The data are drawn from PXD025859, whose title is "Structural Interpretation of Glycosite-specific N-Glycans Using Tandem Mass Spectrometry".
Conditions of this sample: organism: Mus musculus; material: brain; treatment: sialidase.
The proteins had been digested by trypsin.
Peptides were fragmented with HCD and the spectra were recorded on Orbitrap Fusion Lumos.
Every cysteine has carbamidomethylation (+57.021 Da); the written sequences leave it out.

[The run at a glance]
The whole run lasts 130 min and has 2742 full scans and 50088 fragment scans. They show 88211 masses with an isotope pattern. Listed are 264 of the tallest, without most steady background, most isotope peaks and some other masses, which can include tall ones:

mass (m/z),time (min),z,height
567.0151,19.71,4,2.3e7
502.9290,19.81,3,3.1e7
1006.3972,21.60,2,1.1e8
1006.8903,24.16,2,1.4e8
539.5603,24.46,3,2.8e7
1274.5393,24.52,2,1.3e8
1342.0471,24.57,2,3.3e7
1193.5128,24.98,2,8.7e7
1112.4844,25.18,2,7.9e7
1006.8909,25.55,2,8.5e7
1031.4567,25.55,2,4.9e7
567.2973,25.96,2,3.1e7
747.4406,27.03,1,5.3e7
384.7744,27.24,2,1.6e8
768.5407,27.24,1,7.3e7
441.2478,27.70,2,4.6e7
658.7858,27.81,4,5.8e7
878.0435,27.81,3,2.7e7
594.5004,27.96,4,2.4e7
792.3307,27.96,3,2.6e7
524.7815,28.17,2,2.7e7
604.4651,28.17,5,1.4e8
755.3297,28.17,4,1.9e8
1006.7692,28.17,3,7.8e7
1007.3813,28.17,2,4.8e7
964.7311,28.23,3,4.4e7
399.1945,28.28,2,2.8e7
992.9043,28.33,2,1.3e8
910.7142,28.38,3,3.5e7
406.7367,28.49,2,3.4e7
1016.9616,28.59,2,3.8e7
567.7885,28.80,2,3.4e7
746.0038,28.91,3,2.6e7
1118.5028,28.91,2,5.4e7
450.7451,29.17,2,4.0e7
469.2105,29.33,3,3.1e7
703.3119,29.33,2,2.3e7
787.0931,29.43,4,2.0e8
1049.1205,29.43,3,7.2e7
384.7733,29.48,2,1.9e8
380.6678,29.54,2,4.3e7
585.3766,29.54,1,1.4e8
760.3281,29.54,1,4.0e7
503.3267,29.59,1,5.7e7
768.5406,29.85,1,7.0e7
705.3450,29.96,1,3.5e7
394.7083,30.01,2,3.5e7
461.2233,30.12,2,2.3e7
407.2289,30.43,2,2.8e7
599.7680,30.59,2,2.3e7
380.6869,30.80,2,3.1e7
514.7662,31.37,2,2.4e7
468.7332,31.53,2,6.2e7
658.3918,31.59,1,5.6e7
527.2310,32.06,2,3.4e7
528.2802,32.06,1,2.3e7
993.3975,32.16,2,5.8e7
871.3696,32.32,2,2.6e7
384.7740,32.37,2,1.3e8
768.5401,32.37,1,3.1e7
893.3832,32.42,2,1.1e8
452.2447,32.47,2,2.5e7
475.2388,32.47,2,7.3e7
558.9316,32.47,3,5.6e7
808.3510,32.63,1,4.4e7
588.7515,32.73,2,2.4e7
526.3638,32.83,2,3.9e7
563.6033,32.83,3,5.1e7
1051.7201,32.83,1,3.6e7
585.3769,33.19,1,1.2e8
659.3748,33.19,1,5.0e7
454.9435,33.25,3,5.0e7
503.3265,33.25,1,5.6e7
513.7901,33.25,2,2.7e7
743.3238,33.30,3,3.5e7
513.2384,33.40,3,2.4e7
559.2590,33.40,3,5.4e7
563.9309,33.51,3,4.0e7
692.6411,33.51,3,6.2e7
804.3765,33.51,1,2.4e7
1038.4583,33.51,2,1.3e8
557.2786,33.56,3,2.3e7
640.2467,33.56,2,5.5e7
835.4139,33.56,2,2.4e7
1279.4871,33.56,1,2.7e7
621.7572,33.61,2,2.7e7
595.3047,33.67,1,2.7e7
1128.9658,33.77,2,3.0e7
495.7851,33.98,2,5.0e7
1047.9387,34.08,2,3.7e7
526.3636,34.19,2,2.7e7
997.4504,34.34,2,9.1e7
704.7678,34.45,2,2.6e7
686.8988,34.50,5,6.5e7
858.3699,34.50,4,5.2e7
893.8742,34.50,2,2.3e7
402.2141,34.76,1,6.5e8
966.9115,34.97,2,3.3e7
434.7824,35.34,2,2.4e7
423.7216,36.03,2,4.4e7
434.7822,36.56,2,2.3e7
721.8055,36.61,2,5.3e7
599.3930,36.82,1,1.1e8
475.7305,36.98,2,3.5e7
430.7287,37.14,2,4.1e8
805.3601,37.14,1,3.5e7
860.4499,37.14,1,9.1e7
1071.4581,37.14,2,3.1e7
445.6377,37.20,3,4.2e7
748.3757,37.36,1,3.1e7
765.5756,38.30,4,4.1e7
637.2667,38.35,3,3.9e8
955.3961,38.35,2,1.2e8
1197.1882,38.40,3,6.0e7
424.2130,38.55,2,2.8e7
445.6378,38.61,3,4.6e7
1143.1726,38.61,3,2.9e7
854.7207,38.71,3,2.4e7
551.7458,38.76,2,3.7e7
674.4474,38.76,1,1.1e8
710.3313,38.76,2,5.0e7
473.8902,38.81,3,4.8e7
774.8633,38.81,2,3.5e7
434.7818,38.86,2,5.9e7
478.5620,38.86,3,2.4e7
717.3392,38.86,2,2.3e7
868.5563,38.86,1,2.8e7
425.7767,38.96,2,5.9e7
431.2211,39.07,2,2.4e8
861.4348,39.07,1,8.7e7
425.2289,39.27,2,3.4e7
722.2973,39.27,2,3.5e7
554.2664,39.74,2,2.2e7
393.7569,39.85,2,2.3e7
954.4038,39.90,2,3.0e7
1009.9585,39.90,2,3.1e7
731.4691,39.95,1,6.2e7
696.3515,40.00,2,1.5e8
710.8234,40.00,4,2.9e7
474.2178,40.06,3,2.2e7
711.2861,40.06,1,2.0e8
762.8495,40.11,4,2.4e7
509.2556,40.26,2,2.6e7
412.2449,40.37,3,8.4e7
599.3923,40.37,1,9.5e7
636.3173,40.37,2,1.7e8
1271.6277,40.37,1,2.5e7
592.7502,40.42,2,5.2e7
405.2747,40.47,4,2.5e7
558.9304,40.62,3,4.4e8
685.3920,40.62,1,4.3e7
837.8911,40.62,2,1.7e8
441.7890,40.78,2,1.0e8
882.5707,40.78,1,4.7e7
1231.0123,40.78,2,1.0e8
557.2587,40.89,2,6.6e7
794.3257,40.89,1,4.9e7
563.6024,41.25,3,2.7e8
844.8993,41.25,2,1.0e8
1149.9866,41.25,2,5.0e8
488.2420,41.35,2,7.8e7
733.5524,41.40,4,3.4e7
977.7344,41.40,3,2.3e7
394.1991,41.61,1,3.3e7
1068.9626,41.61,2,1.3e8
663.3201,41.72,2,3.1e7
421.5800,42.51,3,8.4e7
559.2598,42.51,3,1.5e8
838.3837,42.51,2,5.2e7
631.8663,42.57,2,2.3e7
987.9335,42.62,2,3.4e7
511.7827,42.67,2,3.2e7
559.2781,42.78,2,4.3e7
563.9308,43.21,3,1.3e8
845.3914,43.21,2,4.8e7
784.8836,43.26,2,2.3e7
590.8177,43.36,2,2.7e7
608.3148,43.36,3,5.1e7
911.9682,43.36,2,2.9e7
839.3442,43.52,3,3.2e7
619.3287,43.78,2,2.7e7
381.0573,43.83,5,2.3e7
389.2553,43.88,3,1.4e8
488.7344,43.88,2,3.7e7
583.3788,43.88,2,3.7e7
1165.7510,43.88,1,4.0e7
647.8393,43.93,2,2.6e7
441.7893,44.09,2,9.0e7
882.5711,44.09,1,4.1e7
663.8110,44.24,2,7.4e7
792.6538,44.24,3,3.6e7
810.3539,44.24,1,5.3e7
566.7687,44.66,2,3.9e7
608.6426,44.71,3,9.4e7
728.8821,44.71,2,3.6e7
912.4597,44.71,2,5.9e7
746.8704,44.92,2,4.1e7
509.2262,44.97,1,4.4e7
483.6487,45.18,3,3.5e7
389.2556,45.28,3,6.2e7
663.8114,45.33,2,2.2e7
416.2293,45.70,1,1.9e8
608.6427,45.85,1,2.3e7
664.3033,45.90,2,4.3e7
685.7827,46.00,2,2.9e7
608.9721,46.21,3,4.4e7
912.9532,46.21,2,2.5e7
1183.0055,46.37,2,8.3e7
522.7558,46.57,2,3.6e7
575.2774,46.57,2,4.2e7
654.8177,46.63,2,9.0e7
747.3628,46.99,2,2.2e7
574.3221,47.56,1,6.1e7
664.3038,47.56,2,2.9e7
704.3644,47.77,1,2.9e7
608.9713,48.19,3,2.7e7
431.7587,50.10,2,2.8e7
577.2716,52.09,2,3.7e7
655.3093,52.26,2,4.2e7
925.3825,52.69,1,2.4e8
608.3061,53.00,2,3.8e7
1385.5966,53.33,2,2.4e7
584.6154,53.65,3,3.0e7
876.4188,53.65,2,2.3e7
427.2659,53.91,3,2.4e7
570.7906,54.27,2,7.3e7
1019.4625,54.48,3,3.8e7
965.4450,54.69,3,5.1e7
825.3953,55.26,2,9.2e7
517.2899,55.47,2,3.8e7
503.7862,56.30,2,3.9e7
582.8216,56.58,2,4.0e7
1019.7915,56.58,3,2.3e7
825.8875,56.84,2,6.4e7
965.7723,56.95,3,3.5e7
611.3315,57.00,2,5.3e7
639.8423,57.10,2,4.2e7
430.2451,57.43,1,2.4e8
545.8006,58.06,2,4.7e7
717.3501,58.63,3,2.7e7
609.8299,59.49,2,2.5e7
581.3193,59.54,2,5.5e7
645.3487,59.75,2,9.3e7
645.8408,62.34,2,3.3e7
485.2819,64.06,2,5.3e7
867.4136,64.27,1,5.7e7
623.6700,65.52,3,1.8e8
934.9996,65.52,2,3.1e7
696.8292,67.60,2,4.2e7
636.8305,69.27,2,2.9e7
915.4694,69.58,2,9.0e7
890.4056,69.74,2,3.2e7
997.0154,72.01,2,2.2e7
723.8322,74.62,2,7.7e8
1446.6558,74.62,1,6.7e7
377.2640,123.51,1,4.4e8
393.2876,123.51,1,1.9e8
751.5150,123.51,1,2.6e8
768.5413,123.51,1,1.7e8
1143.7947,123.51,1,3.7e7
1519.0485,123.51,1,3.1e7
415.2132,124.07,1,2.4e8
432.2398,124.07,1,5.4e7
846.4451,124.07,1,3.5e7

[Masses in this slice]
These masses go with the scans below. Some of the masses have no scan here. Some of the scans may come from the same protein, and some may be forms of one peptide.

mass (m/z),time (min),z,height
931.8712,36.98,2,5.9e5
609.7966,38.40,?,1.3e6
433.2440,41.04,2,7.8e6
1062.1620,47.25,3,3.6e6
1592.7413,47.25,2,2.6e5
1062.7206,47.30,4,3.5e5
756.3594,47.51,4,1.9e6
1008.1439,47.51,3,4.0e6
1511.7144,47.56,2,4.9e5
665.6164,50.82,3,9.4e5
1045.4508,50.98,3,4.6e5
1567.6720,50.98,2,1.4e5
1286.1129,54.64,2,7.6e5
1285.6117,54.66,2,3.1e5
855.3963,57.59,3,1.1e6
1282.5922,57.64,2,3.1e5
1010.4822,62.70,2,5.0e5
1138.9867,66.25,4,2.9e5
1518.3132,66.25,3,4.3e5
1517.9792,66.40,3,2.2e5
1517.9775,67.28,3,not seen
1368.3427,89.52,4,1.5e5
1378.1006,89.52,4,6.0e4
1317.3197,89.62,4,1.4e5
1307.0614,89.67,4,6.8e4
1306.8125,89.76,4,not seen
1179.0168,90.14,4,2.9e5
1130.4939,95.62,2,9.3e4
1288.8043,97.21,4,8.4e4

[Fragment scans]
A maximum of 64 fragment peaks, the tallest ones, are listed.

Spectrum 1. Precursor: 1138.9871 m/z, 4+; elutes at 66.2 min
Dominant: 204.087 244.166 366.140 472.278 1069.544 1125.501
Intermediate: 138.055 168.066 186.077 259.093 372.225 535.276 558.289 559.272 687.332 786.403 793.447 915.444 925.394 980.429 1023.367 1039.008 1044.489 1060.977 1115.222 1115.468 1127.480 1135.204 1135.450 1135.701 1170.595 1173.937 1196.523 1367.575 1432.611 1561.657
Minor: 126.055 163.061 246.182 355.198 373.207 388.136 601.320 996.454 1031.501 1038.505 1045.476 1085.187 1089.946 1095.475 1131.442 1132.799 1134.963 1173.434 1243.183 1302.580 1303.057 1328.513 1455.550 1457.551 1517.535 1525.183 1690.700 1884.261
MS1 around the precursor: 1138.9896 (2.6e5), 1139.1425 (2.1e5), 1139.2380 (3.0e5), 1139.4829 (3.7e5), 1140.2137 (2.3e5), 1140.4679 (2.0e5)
Matched peaks: 244.166 y2, 259.093 b2, 355.198 y3-NH3, 372.225 y3, 388.136 int(EEE), 558.289 y5, 687.332 y6, 786.403 y7, 793.447 b7, 915.444 y8, 996.454 b17++, 1044.489 y9, 1060.977 b18++, 1125.501 b19++, 1302.580 y11, 1303.057 b22++
Proposed peptide: EEKPPVLPPTEEEEEEEEEPEEEEEEEEEEEVQ(+0.98)GEQPK via the M+1 peak (65%) or EEKPPVLPPTEEEEEEEEEPEEEEEEEEEEEVQGEQ(+0.98)PK via the M+1 peak (25%)

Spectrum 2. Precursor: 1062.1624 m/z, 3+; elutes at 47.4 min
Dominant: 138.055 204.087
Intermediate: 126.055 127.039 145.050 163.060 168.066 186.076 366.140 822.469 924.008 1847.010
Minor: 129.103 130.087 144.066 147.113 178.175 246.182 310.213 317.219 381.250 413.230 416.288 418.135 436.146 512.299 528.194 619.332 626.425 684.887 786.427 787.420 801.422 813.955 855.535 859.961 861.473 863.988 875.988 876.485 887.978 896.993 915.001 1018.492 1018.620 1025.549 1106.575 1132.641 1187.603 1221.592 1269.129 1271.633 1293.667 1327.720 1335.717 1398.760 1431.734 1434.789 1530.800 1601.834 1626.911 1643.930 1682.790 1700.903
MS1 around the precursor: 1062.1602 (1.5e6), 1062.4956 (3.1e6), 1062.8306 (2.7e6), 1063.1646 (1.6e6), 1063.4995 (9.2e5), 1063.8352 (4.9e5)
Matched peaks: 129.103 y1-H2O, 130.087 y1-NH3, 138.055 HexNAc fragment, 144.066 HexNAc fragment, 147.113 y1, 168.066 HexNAc-2H2O, 186.076 HexNAc-H2O, 204.087 HexNAc, 246.182 y2, 310.213 int(PLV), 317.219 y3, 366.140 HexHexNAc, 381.250 int(PLVA), 413.230 b3, 416.288 y4, 512.299 b4, 528.194 Hex2HexNAc, 626.425 y6, 684.887 y12++, 822.469 Y0++, 855.535 y8, 924.008 Y1++, 1025.549 Y2++, 1106.575 Y3++, 1132.641 y10, 1187.603 Y4++, 1327.720 b11, 1398.760 b12, 1643.930 Y0, 1847.010 Y1
Proposed peptide: KFHVN(+1540.53)YTQPLVAVK (90%)

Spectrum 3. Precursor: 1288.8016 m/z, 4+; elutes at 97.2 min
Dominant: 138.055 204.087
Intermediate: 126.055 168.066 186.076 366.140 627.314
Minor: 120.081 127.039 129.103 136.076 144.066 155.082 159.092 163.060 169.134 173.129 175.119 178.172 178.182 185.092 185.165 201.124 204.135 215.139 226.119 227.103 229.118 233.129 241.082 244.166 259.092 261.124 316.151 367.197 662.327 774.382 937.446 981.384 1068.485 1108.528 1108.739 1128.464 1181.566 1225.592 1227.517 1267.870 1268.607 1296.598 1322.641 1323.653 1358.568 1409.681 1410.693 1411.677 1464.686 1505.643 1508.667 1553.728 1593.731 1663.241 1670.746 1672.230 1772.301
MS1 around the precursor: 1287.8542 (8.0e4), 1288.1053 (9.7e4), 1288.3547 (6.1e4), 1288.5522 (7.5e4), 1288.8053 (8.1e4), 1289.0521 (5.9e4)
Matched peaks: 120.081 imm F, 129.103 y1-H2O, 136.076 imm Y, 138.055 HexNAc fragment, 144.066 HexNAc fragment, 168.066 HexNAc-2H2O, 173.129 int(SI-CO), 186.076 HexNAc-H2O, 201.124 int(SI), 204.087 HexNAc, 204.135 y2, 229.118 int(ID), 233.129 int(PY-CO), 261.124 int(PY), 316.151 int(SID), 366.140 HexHexNAc, 367.197 y3, 627.314 y5, 774.382 y6, 937.446 y7, 981.384 b9, 1068.485 y8, 1128.464 b10, 1181.566 y9, 1227.517 b11, 1268.607 y22-H2O++, 1296.598 y10, 1358.568 b12, 1409.681 y11, 1410.693 y11 13C, 1505.643 b13, 1553.728 y13, 1670.746 Y0++, 1772.301 Y1++
Proposed peptide: DEDAENLGHFVMFPAN(+1809.67)GSIDLMYFPYYGK via the M+2 peak (90%)

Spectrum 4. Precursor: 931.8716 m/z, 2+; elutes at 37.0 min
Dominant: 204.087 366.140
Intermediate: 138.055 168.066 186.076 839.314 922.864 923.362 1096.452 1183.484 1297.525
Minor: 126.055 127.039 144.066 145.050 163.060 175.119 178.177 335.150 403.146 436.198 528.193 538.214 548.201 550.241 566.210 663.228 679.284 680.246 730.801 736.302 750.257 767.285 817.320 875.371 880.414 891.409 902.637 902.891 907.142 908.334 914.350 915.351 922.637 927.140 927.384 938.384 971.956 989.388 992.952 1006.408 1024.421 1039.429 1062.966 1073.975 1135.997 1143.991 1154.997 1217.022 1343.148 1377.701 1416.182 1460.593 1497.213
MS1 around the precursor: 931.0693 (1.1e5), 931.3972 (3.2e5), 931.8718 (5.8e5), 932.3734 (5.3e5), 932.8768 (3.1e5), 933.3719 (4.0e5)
Matched peaks: 175.119 y1, 335.150 y2, 403.146 b4, 436.198 y3, 538.214 a5, 548.201 b5-H2O, 550.241 y4, 566.210 b5, 663.228 b6-NH3, 679.284 y5, 680.246 b6, 730.801 y12++, 750.257 b7-NH3, 767.285 b7, 839.314 y6, 908.334 b9-NH3, 922.864 parent-H2O++, 923.362 parent-NH3++, 938.384 y7, 1006.408 b10-H2O, 1024.421 b10, 1039.429 y8, 1096.452 y9, 1183.484 y10, 1297.525 y11, 1460.593 y12
Proposed peptide: GTDEYNSGTVCENTCR (99%)

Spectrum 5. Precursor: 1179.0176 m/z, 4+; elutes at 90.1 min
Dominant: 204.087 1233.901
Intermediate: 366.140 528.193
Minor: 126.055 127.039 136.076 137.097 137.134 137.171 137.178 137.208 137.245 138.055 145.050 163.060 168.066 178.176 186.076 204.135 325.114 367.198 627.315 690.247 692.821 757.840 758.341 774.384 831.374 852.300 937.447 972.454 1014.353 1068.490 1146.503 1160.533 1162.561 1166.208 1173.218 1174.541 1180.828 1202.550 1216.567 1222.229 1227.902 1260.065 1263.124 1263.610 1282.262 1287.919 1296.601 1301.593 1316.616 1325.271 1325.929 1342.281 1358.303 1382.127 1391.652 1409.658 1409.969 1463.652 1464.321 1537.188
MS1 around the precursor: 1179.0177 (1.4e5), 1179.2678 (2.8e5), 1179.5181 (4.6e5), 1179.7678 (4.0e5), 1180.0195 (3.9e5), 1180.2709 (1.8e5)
Matched peaks: 136.076 imm Y, 138.055 HexNAc fragment, 168.066 HexNAc-2H2O, 186.076 HexNAc-H2O, 204.087 HexNAc, 204.135 y2, 366.140 HexHexNAc, 367.198 y3, 528.193 Hex2HexNAc, 627.315 y5, 757.840 b13++, 758.341 b13++ 13C, 774.384 y6, 831.374 b14++, 937.447 y7, 1068.490 y8, 1166.208 Y0+++, 1233.901 Y1+++, 1296.601 y10, 1301.593 Y2+++, 1463.652 Y5+++
Proposed peptide: RDEDAENLGHFVMFPANGSIDLMYFPYYGK plus an N-glycan near 1216 Da; its composition is open (90%)

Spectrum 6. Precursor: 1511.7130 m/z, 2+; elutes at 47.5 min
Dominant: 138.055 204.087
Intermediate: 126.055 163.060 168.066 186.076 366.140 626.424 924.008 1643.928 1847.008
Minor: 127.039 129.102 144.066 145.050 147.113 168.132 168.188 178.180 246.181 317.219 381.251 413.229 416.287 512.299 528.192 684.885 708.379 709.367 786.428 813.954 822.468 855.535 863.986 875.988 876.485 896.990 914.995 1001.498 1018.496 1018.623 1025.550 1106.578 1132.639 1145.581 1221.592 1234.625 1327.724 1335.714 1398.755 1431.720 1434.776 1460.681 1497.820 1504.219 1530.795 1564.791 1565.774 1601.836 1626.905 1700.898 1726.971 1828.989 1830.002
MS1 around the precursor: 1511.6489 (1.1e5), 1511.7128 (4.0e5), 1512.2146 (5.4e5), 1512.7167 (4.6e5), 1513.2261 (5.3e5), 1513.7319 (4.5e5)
Matched peaks: 129.102 y1-H2O, 138.055 HexNAc fragment, 144.066 HexNAc fragment, 147.113 y1, 168.066 HexNAc-2H2O, 186.076 HexNAc-H2O, 204.087 HexNAc, 246.181 y2, 317.219 y3, 366.140 HexHexNAc, 381.251 int(PLVA), 413.229 b3, 416.287 y4, 512.299 b4, 528.192 Hex2HexNAc, 626.424 y6, 684.885 y12++, 822.468 Y0++, 855.535 y8, 924.008 Y1++, 1025.550 Y2++, 1106.578 Y3++, 1132.639 y10, 1327.724 b11, 1398.755 b12, 1497.820 b13, 1643.928 Y0, 1847.008 Y1
Proposed peptide: KFHVN(+1378.48)YTQPLVAVK (90%)

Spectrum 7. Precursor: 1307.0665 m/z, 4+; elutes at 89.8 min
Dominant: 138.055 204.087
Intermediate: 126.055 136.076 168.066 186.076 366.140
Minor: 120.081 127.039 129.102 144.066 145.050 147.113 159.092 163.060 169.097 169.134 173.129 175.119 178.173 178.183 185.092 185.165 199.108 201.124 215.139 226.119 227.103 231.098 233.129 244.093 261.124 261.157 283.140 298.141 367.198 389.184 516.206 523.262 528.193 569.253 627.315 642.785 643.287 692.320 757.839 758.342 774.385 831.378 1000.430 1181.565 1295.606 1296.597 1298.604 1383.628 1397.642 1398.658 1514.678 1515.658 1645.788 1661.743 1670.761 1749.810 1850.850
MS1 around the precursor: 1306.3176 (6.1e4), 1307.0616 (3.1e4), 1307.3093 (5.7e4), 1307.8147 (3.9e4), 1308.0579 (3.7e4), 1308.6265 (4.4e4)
Matched peaks: none made
Proposed peptide: no reliable match

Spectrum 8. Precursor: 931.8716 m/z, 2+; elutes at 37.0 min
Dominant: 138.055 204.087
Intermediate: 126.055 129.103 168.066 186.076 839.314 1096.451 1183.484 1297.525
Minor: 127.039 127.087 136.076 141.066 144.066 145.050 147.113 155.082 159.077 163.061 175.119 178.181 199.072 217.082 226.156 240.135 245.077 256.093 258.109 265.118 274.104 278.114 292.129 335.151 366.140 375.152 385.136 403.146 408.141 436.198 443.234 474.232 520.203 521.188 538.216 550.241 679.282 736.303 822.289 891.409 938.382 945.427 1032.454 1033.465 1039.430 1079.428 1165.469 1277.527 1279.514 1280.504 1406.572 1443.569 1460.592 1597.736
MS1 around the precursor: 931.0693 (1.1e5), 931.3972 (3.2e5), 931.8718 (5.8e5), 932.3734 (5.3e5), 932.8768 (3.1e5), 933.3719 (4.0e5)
The same precursor as scan 4 and at about the same time. The peaks in common include that scan's y5, y6, y7, y8, y9, y10, y11 and y12.
Matched peaks: 136.076 imm Y, 141.066 b2-H2O, 159.077 b2, 175.119 y1, 256.093 b3-H2O, 274.104 b3, 335.151 y2, 375.152 a4, 385.136 b4-H2O, 403.146 b4, 408.141 int(DEY), 436.198 y3, 550.241 y4, 679.282 y5, 822.289 y6-NH3, 839.314 y6, 938.382 y7, 1039.430 y8, 1079.428 y9-NH3, 1096.451 y9, 1165.469 y10-H2O, 1183.484 y10, 1279.514 y11-H2O, 1280.504 y11-NH3, 1297.525 y11, 1443.569 y12-NH3, 1460.592 y12
Proposed peptide: GTDEYNSGTVCENTCR (99%)

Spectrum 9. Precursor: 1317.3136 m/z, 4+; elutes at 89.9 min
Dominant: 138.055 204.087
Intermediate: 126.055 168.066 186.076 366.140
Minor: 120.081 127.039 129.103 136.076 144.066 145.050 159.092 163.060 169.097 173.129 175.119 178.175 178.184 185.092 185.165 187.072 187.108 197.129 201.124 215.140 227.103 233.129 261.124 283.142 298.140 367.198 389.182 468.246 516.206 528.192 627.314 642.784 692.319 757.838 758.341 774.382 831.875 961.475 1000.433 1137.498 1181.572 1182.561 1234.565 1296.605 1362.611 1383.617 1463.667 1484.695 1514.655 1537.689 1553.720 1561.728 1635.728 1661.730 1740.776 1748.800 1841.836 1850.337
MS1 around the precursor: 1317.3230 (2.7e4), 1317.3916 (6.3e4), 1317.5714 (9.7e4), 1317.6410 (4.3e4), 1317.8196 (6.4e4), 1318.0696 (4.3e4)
Matched peaks: 120.081 imm F, 129.103 y1-H2O, 136.076 imm Y, 138.055 HexNAc fragment, 144.066 HexNAc fragment, 168.066 HexNAc-2H2O, 169.097 int(PA), 173.129 int(SI-CO), 186.076 HexNAc-H2O, 187.072 int(DA), 187.108 y2-NH3, 201.124 int(SI), 204.087 HexNAc, 233.129 int(PY-CO), 261.124 int(PY), 283.142 int(PAN), 366.140 HexHexNAc, 367.198 y3, 516.206 b4, 528.192 Hex2HexNAc, 627.314 y5, 642.784 b11++, 692.319 b12++, 757.838 b13++, 758.341 b13++ 13C, 774.382 y6, 1000.433 b9, 1137.498 b10, 1181.572 y9, 1296.605 y10, 1383.617 b12, 1514.655 b13, 1553.720 y13, 1661.730 b14, 1740.776 b15-H2O, 1748.800 Y0++, 1850.337 Y1++
Proposed peptide: RDEDAENLGHFVMFPANGSIDLMYFPYYGK plus an N-glycan near 1769 Da; its composition is open, taking the precursor as the M+1 isotope peak (90%)

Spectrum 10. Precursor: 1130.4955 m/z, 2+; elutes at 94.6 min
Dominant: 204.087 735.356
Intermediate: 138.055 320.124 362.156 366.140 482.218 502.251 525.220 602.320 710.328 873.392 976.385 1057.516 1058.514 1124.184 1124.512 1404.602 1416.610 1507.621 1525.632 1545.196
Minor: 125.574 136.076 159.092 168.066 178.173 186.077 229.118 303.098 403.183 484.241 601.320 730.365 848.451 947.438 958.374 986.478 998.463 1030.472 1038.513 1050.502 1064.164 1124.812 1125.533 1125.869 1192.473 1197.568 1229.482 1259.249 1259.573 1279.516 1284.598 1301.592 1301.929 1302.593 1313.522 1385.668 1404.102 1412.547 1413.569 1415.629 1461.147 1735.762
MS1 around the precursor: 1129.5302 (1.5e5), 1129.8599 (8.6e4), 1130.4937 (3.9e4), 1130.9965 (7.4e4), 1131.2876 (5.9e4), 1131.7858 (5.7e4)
Matched peaks: 136.076 imm Y, 362.156 y3, 525.220 y4, 602.320 int(PLYLD), 735.356 y6, 958.374 b9-H2O, 976.385 b9, 1050.502 y9, 1192.473 b11-H2O, 1197.568 y10, 1279.516 b12-H2O, 1284.598 y11, 1412.547 b13, 1507.621 b14-H2O, 1525.632 b14, 1735.762 b16
Proposed peptide: EQQEDSSATSFSDLPLYLDD (90%)

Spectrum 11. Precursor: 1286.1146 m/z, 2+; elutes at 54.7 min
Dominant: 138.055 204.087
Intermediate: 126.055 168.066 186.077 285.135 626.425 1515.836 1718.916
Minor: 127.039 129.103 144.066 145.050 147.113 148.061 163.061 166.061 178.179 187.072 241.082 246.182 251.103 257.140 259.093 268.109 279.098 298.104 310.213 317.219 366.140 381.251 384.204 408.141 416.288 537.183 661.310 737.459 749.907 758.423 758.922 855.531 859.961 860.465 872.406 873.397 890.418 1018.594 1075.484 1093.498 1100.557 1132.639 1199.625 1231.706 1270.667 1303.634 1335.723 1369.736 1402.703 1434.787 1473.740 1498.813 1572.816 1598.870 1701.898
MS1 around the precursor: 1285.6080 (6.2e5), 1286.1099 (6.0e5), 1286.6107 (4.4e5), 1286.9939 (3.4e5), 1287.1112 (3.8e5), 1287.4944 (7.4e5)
Matched peaks: 129.103 y1-H2O, 138.055 HexNAc fragment, 144.066 HexNAc fragment, 147.113 y1, 168.066 HexNAc-2H2O, 186.077 HexNAc-H2O, 204.087 HexNAc, 246.182 y2, 257.140 a2, 285.135 b2, 310.213 int(PLV), 317.219 y3, 366.140 HexHexNAc, 381.251 int(PLVA), 384.204 b3, 416.288 y4, 626.425 y6, 661.310 b5, 737.459 y7-NH3, 758.423 Y0++, 758.922 Y0++ 13C, 855.531 y8, 859.961 Y1++, 860.465 Y1++ 13C, 872.406 b7-H2O, 873.397 b7-NH3, 890.418 b7, 1018.594 y9, 1100.557 b9, 1132.639 y10, 1199.625 b10, 1231.706 y11, 1270.667 b11, 1369.736 b12, 1515.836 Y0, 1718.916 Y1
Proposed peptide: FHVN(+1054.37)YTQPLVAVK via the M+1 peak (90%)

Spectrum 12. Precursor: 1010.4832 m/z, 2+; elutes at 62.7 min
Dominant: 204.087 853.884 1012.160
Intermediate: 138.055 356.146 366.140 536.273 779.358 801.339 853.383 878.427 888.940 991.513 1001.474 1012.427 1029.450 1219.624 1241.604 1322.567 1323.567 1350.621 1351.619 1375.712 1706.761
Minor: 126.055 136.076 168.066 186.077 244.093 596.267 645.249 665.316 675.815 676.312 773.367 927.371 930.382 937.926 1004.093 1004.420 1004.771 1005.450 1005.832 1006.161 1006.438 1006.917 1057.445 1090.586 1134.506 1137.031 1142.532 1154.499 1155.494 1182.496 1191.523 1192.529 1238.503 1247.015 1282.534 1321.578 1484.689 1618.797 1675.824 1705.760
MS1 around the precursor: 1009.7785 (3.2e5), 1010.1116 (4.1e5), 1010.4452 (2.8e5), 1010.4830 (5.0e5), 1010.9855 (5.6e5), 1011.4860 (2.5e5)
Matched peaks: 136.076 imm Y, 244.093 b2, 536.273 y4, 645.249 b7, 665.316 y5, 779.358 y6, 801.339 b9, 878.427 y7, 888.940 y17++, 930.382 b10, 991.513 y8, 1001.474 parent-H2O++, 1012.427 b11-NH3, 1029.450 b11, 1090.586 y9, 1142.532 b12, 1219.624 y10, 1241.604 b13, 1375.712 y12, 1484.689 b15, 1618.797 y15, 1675.824 y16
Proposed peptide: NETGGGEGVEVLVNEPYEK (99%)

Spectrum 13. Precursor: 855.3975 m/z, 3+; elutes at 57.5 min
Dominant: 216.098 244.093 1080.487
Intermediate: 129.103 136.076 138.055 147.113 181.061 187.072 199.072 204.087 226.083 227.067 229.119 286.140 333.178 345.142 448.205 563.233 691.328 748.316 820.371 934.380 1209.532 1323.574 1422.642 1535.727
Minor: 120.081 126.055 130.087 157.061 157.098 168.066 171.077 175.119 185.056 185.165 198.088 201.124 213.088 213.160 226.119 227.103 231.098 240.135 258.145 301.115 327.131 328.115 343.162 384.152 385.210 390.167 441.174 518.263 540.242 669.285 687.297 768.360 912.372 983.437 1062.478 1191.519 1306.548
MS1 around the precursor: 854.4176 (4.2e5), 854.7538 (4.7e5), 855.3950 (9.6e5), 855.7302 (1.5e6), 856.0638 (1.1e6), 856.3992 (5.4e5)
Compared with scan 12, this peptide measures about 544.22 Da heavier. Recurring here: that scan's b2. Moved by the same mass: scan 12's y4 to 1080.487 (y9 here), y5 to 1209.532 (y10 here), y6 to 1323.574 (y11 here), y7 to 1422.642 (y12 here), y8 to 1535.727 (y13 here).
Matched peaks: 129.103 y1-H2O, 130.087 y1-NH3, 136.076 imm Y, 147.113 y1, 157.098 int(GV), 185.165 int(VL-CO), 187.072 int(GE), 201.124 int(VE-CO), 213.088 int(ET-H2O), 213.160 int(VL), 216.098 a2, 226.083 b2-H2O, 227.067 b2-NH3, 227.103 int(EP), 229.119 int(VE), 231.098 int(ET), 244.093 b2, 258.145 y2-H2O, 286.140 int(EGV), 301.115 int(GGGE), 327.131 b3-H2O, 328.115 b3-NH3, 333.178 y3, 343.162 int(VNE), 345.142 b3, 384.152 b4-H2O, 385.210 int(GVEV), 390.167 int(EPY), 441.174 b5-H2O, 448.205 y4, 518.263 int(PYEK), 563.233 y5, 691.328 y6, 748.316 int(PYEKDD), 768.360 y13++, 820.371 y7, 912.372 b10-H2O, 983.437 y8, 1062.478 y9-H2O, 1080.487 y9, 1191.519 y10-H2O, 1209.532 y10, 1306.548 y11-NH3, 1323.574 y11, 1422.642 y12, 1535.727 y13
Proposed peptide: NETGGGEGVEVLVNEPYEKDDGEK (99%)

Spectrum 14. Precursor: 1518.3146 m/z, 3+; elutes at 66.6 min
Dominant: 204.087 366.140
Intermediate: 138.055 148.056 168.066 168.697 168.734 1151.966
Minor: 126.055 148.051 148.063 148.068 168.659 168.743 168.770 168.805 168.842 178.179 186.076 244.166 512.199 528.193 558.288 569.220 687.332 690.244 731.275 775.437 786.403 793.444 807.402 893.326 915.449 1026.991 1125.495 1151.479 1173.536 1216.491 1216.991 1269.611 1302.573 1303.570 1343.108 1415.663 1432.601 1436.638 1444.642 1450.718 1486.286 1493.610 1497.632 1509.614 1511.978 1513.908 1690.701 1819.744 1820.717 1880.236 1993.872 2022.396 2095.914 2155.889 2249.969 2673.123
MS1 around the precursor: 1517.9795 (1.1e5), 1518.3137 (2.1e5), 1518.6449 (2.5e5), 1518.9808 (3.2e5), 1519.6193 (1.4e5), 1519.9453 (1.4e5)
Matched peaks: 244.166 y2, 558.288 y5, 687.332 y6, 775.437 b7-H2O, 786.403 y7, 793.444 b7, 915.449 y8, 1125.495 b19++, 1151.966 y19++, 1173.536 y10, 1216.491 y20++, 1216.991 y20++ 13C, 1302.573 y11, 1303.570 y11 13C, 1511.978 parent-H2O+++, 1880.236 y31++, 2249.969 b19
Proposed peptide: EEKPPVLPPTEEEEEEEEEPEEEEEEEEEEEVQ(+0.98)GEQPK via the M+1 peak (90%)

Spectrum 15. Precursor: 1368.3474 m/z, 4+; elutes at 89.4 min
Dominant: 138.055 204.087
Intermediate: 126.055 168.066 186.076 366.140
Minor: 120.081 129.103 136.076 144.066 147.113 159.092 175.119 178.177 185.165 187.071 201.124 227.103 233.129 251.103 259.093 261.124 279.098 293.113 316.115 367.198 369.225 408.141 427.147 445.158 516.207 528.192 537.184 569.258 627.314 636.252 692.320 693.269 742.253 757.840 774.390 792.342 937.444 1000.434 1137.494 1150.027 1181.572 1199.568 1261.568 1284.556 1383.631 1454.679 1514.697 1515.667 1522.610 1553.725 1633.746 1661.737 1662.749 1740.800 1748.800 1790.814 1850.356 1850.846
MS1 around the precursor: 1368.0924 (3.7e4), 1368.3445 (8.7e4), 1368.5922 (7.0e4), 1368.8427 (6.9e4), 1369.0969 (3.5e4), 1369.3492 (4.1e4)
Matched peaks: 120.081 imm F, 129.103 y1-H2O, 136.076 imm Y, 138.055 HexNAc fragment, 144.066 HexNAc fragment, 147.113 y1, 168.066 HexNAc-2H2O, 186.076 HexNAc-H2O, 187.071 int(DA), 201.124 int(SI), 204.087 HexNAc, 233.129 int(PY-CO), 261.124 int(PY), 316.115 int(EDA), 366.140 HexHexNAc, 367.198 y3, 445.158 int(EDAE), 516.207 b4, 528.192 Hex2HexNAc, 627.314 y5, 692.320 b12++, 757.840 b13++, 774.390 y6, 937.444 y7, 1000.434 b9, 1137.494 b10, 1181.572 y9, 1284.556 b11, 1383.631 b12, 1553.725 y13, 1633.746 a14, 1661.737 b14, 1662.749 b14 13C, 1740.800 b15-H2O, 1748.800 Y0++, 1850.356 Y1++, 1850.846 Y1++ 13C
Proposed peptide: RDEDAENLGHFVMFPANGSIDLMYFPYYGK, glycosylated (about 1972 Da of glycan, composition uncertain), taking the precursor as the M+2 isotope peak (90%)

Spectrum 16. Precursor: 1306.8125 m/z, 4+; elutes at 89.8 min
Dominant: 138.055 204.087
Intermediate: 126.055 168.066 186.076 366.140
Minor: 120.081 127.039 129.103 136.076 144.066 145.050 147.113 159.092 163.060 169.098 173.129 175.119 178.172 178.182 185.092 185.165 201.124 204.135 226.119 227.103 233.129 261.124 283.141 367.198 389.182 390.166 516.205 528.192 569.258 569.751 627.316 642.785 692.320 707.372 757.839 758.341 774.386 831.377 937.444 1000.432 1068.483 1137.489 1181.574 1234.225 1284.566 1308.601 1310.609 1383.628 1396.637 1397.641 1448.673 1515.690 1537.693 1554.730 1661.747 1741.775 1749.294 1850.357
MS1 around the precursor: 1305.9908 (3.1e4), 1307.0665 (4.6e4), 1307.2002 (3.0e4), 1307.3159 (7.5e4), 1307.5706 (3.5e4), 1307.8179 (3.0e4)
Matched peaks: none made
Proposed peptide: unidentified

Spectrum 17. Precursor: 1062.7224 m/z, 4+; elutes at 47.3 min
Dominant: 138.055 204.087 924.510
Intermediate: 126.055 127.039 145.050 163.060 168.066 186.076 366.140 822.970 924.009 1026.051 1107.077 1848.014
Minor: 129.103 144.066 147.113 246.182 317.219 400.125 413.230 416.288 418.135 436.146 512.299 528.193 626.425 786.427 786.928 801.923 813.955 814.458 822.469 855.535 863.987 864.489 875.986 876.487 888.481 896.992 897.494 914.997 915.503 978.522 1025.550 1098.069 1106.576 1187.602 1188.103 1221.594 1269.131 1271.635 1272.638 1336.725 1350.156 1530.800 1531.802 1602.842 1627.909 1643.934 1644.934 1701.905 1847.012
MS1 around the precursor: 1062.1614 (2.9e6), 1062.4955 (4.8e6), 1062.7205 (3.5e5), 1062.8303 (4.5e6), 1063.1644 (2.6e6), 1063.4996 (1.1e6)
Matched peaks: 129.103 y1-H2O, 138.055 HexNAc fragment, 144.066 HexNAc fragment, 147.113 y1, 168.066 HexNAc-2H2O, 186.076 HexNAc-H2O, 204.087 HexNAc, 246.182 y2, 317.219 y3, 366.140 HexHexNAc, 413.230 b3, 416.288 y4, 512.299 b4, 528.193 Hex2HexNAc, 626.425 y6, 822.469 Y0++, 822.970 Y0++ 13C, 855.535 y8, 924.009 Y1++, 1025.550 Y2++, 1106.576 Y3++, 1187.602 Y4++, 1643.934 Y0, 1847.012 Y1, 1848.014 Y1 13C
Proposed peptide: KFHVNYTQPLVAVK with an N-glycan of about 2604 Da, composition not settled (90%)

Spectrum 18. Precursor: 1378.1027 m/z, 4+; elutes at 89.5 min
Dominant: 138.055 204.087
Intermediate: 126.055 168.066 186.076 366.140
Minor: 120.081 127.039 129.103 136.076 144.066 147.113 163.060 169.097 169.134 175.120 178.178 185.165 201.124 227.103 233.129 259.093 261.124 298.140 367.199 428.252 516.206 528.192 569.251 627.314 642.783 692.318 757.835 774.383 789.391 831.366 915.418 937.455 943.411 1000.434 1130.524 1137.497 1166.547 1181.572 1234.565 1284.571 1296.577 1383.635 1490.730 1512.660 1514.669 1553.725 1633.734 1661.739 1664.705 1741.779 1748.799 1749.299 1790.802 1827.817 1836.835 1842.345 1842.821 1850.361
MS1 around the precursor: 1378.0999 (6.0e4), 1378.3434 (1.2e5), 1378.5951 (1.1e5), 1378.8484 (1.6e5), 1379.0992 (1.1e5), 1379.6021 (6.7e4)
Matched peaks: 120.081 imm F, 129.103 y1-H2O, 136.076 imm Y, 138.055 HexNAc fragment, 144.066 HexNAc fragment, 147.113 y1, 168.066 HexNAc-2H2O, 169.097 int(PA), 186.076 HexNAc-H2O, 201.124 int(SI), 204.087 HexNAc, 233.129 int(PY-CO), 261.124 int(PY), 366.140 HexHexNAc, 367.199 y3, 516.206 b4, 528.192 Hex2HexNAc, 569.251 b10++, 627.314 y5, 642.783 b11++, 692.318 b12++, 757.835 b13++, 774.383 y6, 831.366 b14++, 915.418 b16++, 937.455 y7, 943.411 b8, 1000.434 b9, 1137.497 b10, 1181.572 y9, 1284.571 b11, 1383.635 b12, 1514.669 b13, 1553.725 y13, 1633.734 a14, 1661.739 b14, 1741.779 b15-NH3, 1748.799 Y0++, 1749.299 Y0++ 13C, 1850.361 Y1++
Proposed peptide: RDEDAENLGHFVMFPANGSIDLMYFPYYGK with an N-glycan of about 2013 Da, composition not settled (90%)

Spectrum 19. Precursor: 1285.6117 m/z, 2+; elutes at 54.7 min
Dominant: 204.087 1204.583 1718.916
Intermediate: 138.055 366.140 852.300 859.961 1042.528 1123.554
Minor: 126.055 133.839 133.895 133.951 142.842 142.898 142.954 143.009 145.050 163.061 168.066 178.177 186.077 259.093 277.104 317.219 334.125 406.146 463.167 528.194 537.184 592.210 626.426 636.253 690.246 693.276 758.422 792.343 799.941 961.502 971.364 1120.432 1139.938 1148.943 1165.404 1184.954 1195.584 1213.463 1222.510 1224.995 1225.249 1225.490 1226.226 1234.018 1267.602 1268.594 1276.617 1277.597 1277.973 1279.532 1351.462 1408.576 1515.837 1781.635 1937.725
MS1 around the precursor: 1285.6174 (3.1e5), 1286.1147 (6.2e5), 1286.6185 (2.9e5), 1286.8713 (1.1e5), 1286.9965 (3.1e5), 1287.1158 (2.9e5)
Matched peaks: none made
Proposed peptide: unidentified

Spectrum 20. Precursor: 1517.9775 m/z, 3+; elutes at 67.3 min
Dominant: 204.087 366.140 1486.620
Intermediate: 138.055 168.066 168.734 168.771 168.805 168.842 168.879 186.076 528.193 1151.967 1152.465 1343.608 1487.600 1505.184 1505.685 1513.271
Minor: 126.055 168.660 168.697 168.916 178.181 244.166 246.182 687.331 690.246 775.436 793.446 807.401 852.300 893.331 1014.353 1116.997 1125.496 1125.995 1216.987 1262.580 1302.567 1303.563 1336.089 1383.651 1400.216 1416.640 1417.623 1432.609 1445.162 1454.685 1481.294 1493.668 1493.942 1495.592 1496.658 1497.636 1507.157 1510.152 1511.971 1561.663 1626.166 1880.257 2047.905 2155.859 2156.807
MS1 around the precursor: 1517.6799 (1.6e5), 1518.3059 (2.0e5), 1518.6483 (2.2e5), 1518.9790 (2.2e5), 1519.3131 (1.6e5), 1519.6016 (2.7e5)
Matched peaks: none made
Proposed peptide: no reliable match

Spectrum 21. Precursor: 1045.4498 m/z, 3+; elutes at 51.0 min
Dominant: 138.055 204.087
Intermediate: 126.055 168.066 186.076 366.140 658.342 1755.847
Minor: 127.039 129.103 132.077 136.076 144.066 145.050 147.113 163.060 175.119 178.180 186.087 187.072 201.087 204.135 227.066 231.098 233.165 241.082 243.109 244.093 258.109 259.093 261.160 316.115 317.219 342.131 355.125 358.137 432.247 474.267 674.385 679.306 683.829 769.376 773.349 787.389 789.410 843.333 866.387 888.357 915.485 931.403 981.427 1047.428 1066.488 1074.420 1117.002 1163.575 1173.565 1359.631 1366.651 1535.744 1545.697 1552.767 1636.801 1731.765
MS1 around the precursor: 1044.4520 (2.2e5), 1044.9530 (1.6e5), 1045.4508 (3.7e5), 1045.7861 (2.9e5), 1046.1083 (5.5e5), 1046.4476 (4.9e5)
Matched peaks: 129.103 y1-H2O, 136.076 imm Y, 138.055 HexNAc fragment, 144.066 HexNAc fragment, 147.113 y1, 168.066 HexNAc-2H2O, 186.076 HexNAc-H2O, 204.087 HexNAc, 233.165 a2, 261.160 b2, 366.140 HexHexNAc, 474.267 y4, 674.385 y6, 789.410 y7, 1163.575 y10, 1552.767 Y0, 1755.847 Y1
Proposed peptide: FLEPYN(+1581.56)DSIQAQK (90%)

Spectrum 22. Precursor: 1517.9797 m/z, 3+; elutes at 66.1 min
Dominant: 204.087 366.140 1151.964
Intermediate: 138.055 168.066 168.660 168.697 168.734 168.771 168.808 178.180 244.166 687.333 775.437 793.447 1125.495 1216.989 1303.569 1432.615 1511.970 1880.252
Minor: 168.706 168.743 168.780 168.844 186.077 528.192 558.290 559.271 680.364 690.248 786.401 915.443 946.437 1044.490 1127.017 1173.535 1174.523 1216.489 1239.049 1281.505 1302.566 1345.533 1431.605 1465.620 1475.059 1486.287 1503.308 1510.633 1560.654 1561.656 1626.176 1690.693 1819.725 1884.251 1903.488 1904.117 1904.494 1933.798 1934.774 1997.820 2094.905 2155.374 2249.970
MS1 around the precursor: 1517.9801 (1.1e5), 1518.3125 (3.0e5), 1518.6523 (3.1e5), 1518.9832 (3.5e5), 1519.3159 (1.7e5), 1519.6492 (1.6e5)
Matched peaks: 244.166 y2, 558.290 y5, 680.364 b6, 687.333 y6, 775.437 b7-H2O, 786.401 y7, 793.447 b7, 915.443 y8, 1044.490 y9, 1125.495 b19++, 1151.964 y19++, 1173.535 y10, 1216.489 y20++, 1216.989 y20++ 13C, 1302.566 y11, 1345.533 y22++, 1431.605 y12, 1511.970 parent-H2O+++, 1560.654 y13, 1561.656 y13 13C, 1880.252 y31++, 1997.820 b33++, 2249.970 b19
Proposed peptide: EEKPPVLPPTEEEEEEEEEPEEEEEEEEEEEVQ(+0.98)GEQPK (80%) or EEKPPVLPPTEEEEEEEEEPEEEEEEEEEEEVQGEQ(+0.98)PK (5%)
The peaks do not settle the modification site.

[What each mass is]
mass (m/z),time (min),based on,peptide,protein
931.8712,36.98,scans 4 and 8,GTDEYNSGTVCENTCR,Prkcsh (or a close relative)
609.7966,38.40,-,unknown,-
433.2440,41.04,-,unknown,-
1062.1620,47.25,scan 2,KFHVN(+1540.53)YTQPLVAVK,Atp1b2
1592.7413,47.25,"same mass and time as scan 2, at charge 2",KFHVN(+1540.53)YTQPLVAVK,Atp1b2
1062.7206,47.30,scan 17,"KFHVNYTQPLVAVK, glycosylated (about 2604 Da of glycan, composition uncertain)",Atp1b2
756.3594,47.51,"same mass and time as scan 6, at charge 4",KFHVN(+1378.48)YTQPLVAVK,Atp1b2
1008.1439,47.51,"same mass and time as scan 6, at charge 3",KFHVN(+1378.48)YTQPLVAVK,Atp1b2
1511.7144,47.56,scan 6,KFHVN(+1378.48)YTQPLVAVK,Atp1b2
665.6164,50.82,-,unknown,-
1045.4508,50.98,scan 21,FLEPYN(+1581.56)DSIQAQK,Atp1b2
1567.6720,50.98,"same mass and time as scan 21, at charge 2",FLEPYN(+1581.56)DSIQAQK,Atp1b2
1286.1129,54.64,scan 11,FHVN(+1054.37)YTQPLVAVK via the M+1 peak,Atp1b2
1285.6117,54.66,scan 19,unknown,-
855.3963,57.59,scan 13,NETGGGEGVEVLVNEPYEKDDGEK,Pitpna
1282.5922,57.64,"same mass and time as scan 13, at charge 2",NETGGGEGVEVLVNEPYEKDDGEK,Pitpna
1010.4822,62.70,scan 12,NETGGGEGVEVLVNEPYEK,Pitpna
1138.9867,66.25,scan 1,EEKPPVLPPTEEEEEEEEEPEEEEEEEEEEEVQ(+0.98)GEQPK via the M+1 peak (uncertain),Prkcsh (or a close relative)
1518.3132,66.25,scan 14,EEKPPVLPPTEEEEEEEEEPEEEEEEEEEEEVQ(+0.98)GEQPK via the M+1 peak,Prkcsh (or a close relative)
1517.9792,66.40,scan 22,EEKPPVLPPTEEEEEEEEEPEEEEEEEEEEEVQ(+0.98)GEQPK (site uncertain),Prkcsh (or a close relative)
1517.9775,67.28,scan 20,unknown,-
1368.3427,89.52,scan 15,"RDEDAENLGHFVMFPANGSIDLMYFPYYGK plus an N-glycan near 1972 Da; its composition is open, taking the precursor as the M+2 isotope peak",Atp1b2
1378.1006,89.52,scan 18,"RDEDAENLGHFVMFPANGSIDLMYFPYYGK, glycosylated (about 2013 Da of glycan, composition uncertain)",Atp1b2
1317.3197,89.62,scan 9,"RDEDAENLGHFVMFPANGSIDLMYFPYYGK plus an N-glycan near 1769 Da; its composition is open, taking the precursor as the M+1 isotope peak",Atp1b2
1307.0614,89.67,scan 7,unknown,-
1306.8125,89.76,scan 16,unknown,-
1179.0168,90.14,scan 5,RDEDAENLGHFVMFPANGSIDLMYFPYYGK carrying about 1216 Da of N-glycan of unsettled composition,Atp1b2
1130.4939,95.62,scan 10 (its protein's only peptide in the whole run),EQQEDSSATSFSDLPLYLDD,Iqsec2 (rests on one peptide)
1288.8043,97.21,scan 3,DEDAENLGHFVMFPAN(+1809.67)GSIDLMYFPYYGK via the M+2 peak,Atp1b2

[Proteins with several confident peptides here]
- Scans 1, 4, 8, 14 and 22: 2 peptides of Isoform 2 of Glucosidase 2 subunit beta (Prkcsh, O08795-2). These scans cover residues 102-117 and 299-336 of its 528 residues. Each could also come from a close relative.
- Scans 2, 3, 5, 6, 9, 11, 15, 17, 18 and 21: 5 peptides of Sodium/potassium-transporting ATPase subunit beta-2 (Atp1b2, P14231). These scans cover residues 113-125 and 204-247 of its 290 residues.
- Scans 12 and 13: 2 peptides of Phosphatidylinositol transfer protein alpha isoform (Pitpna, P53810). These scans cover residues 32-55 of its 271 residues.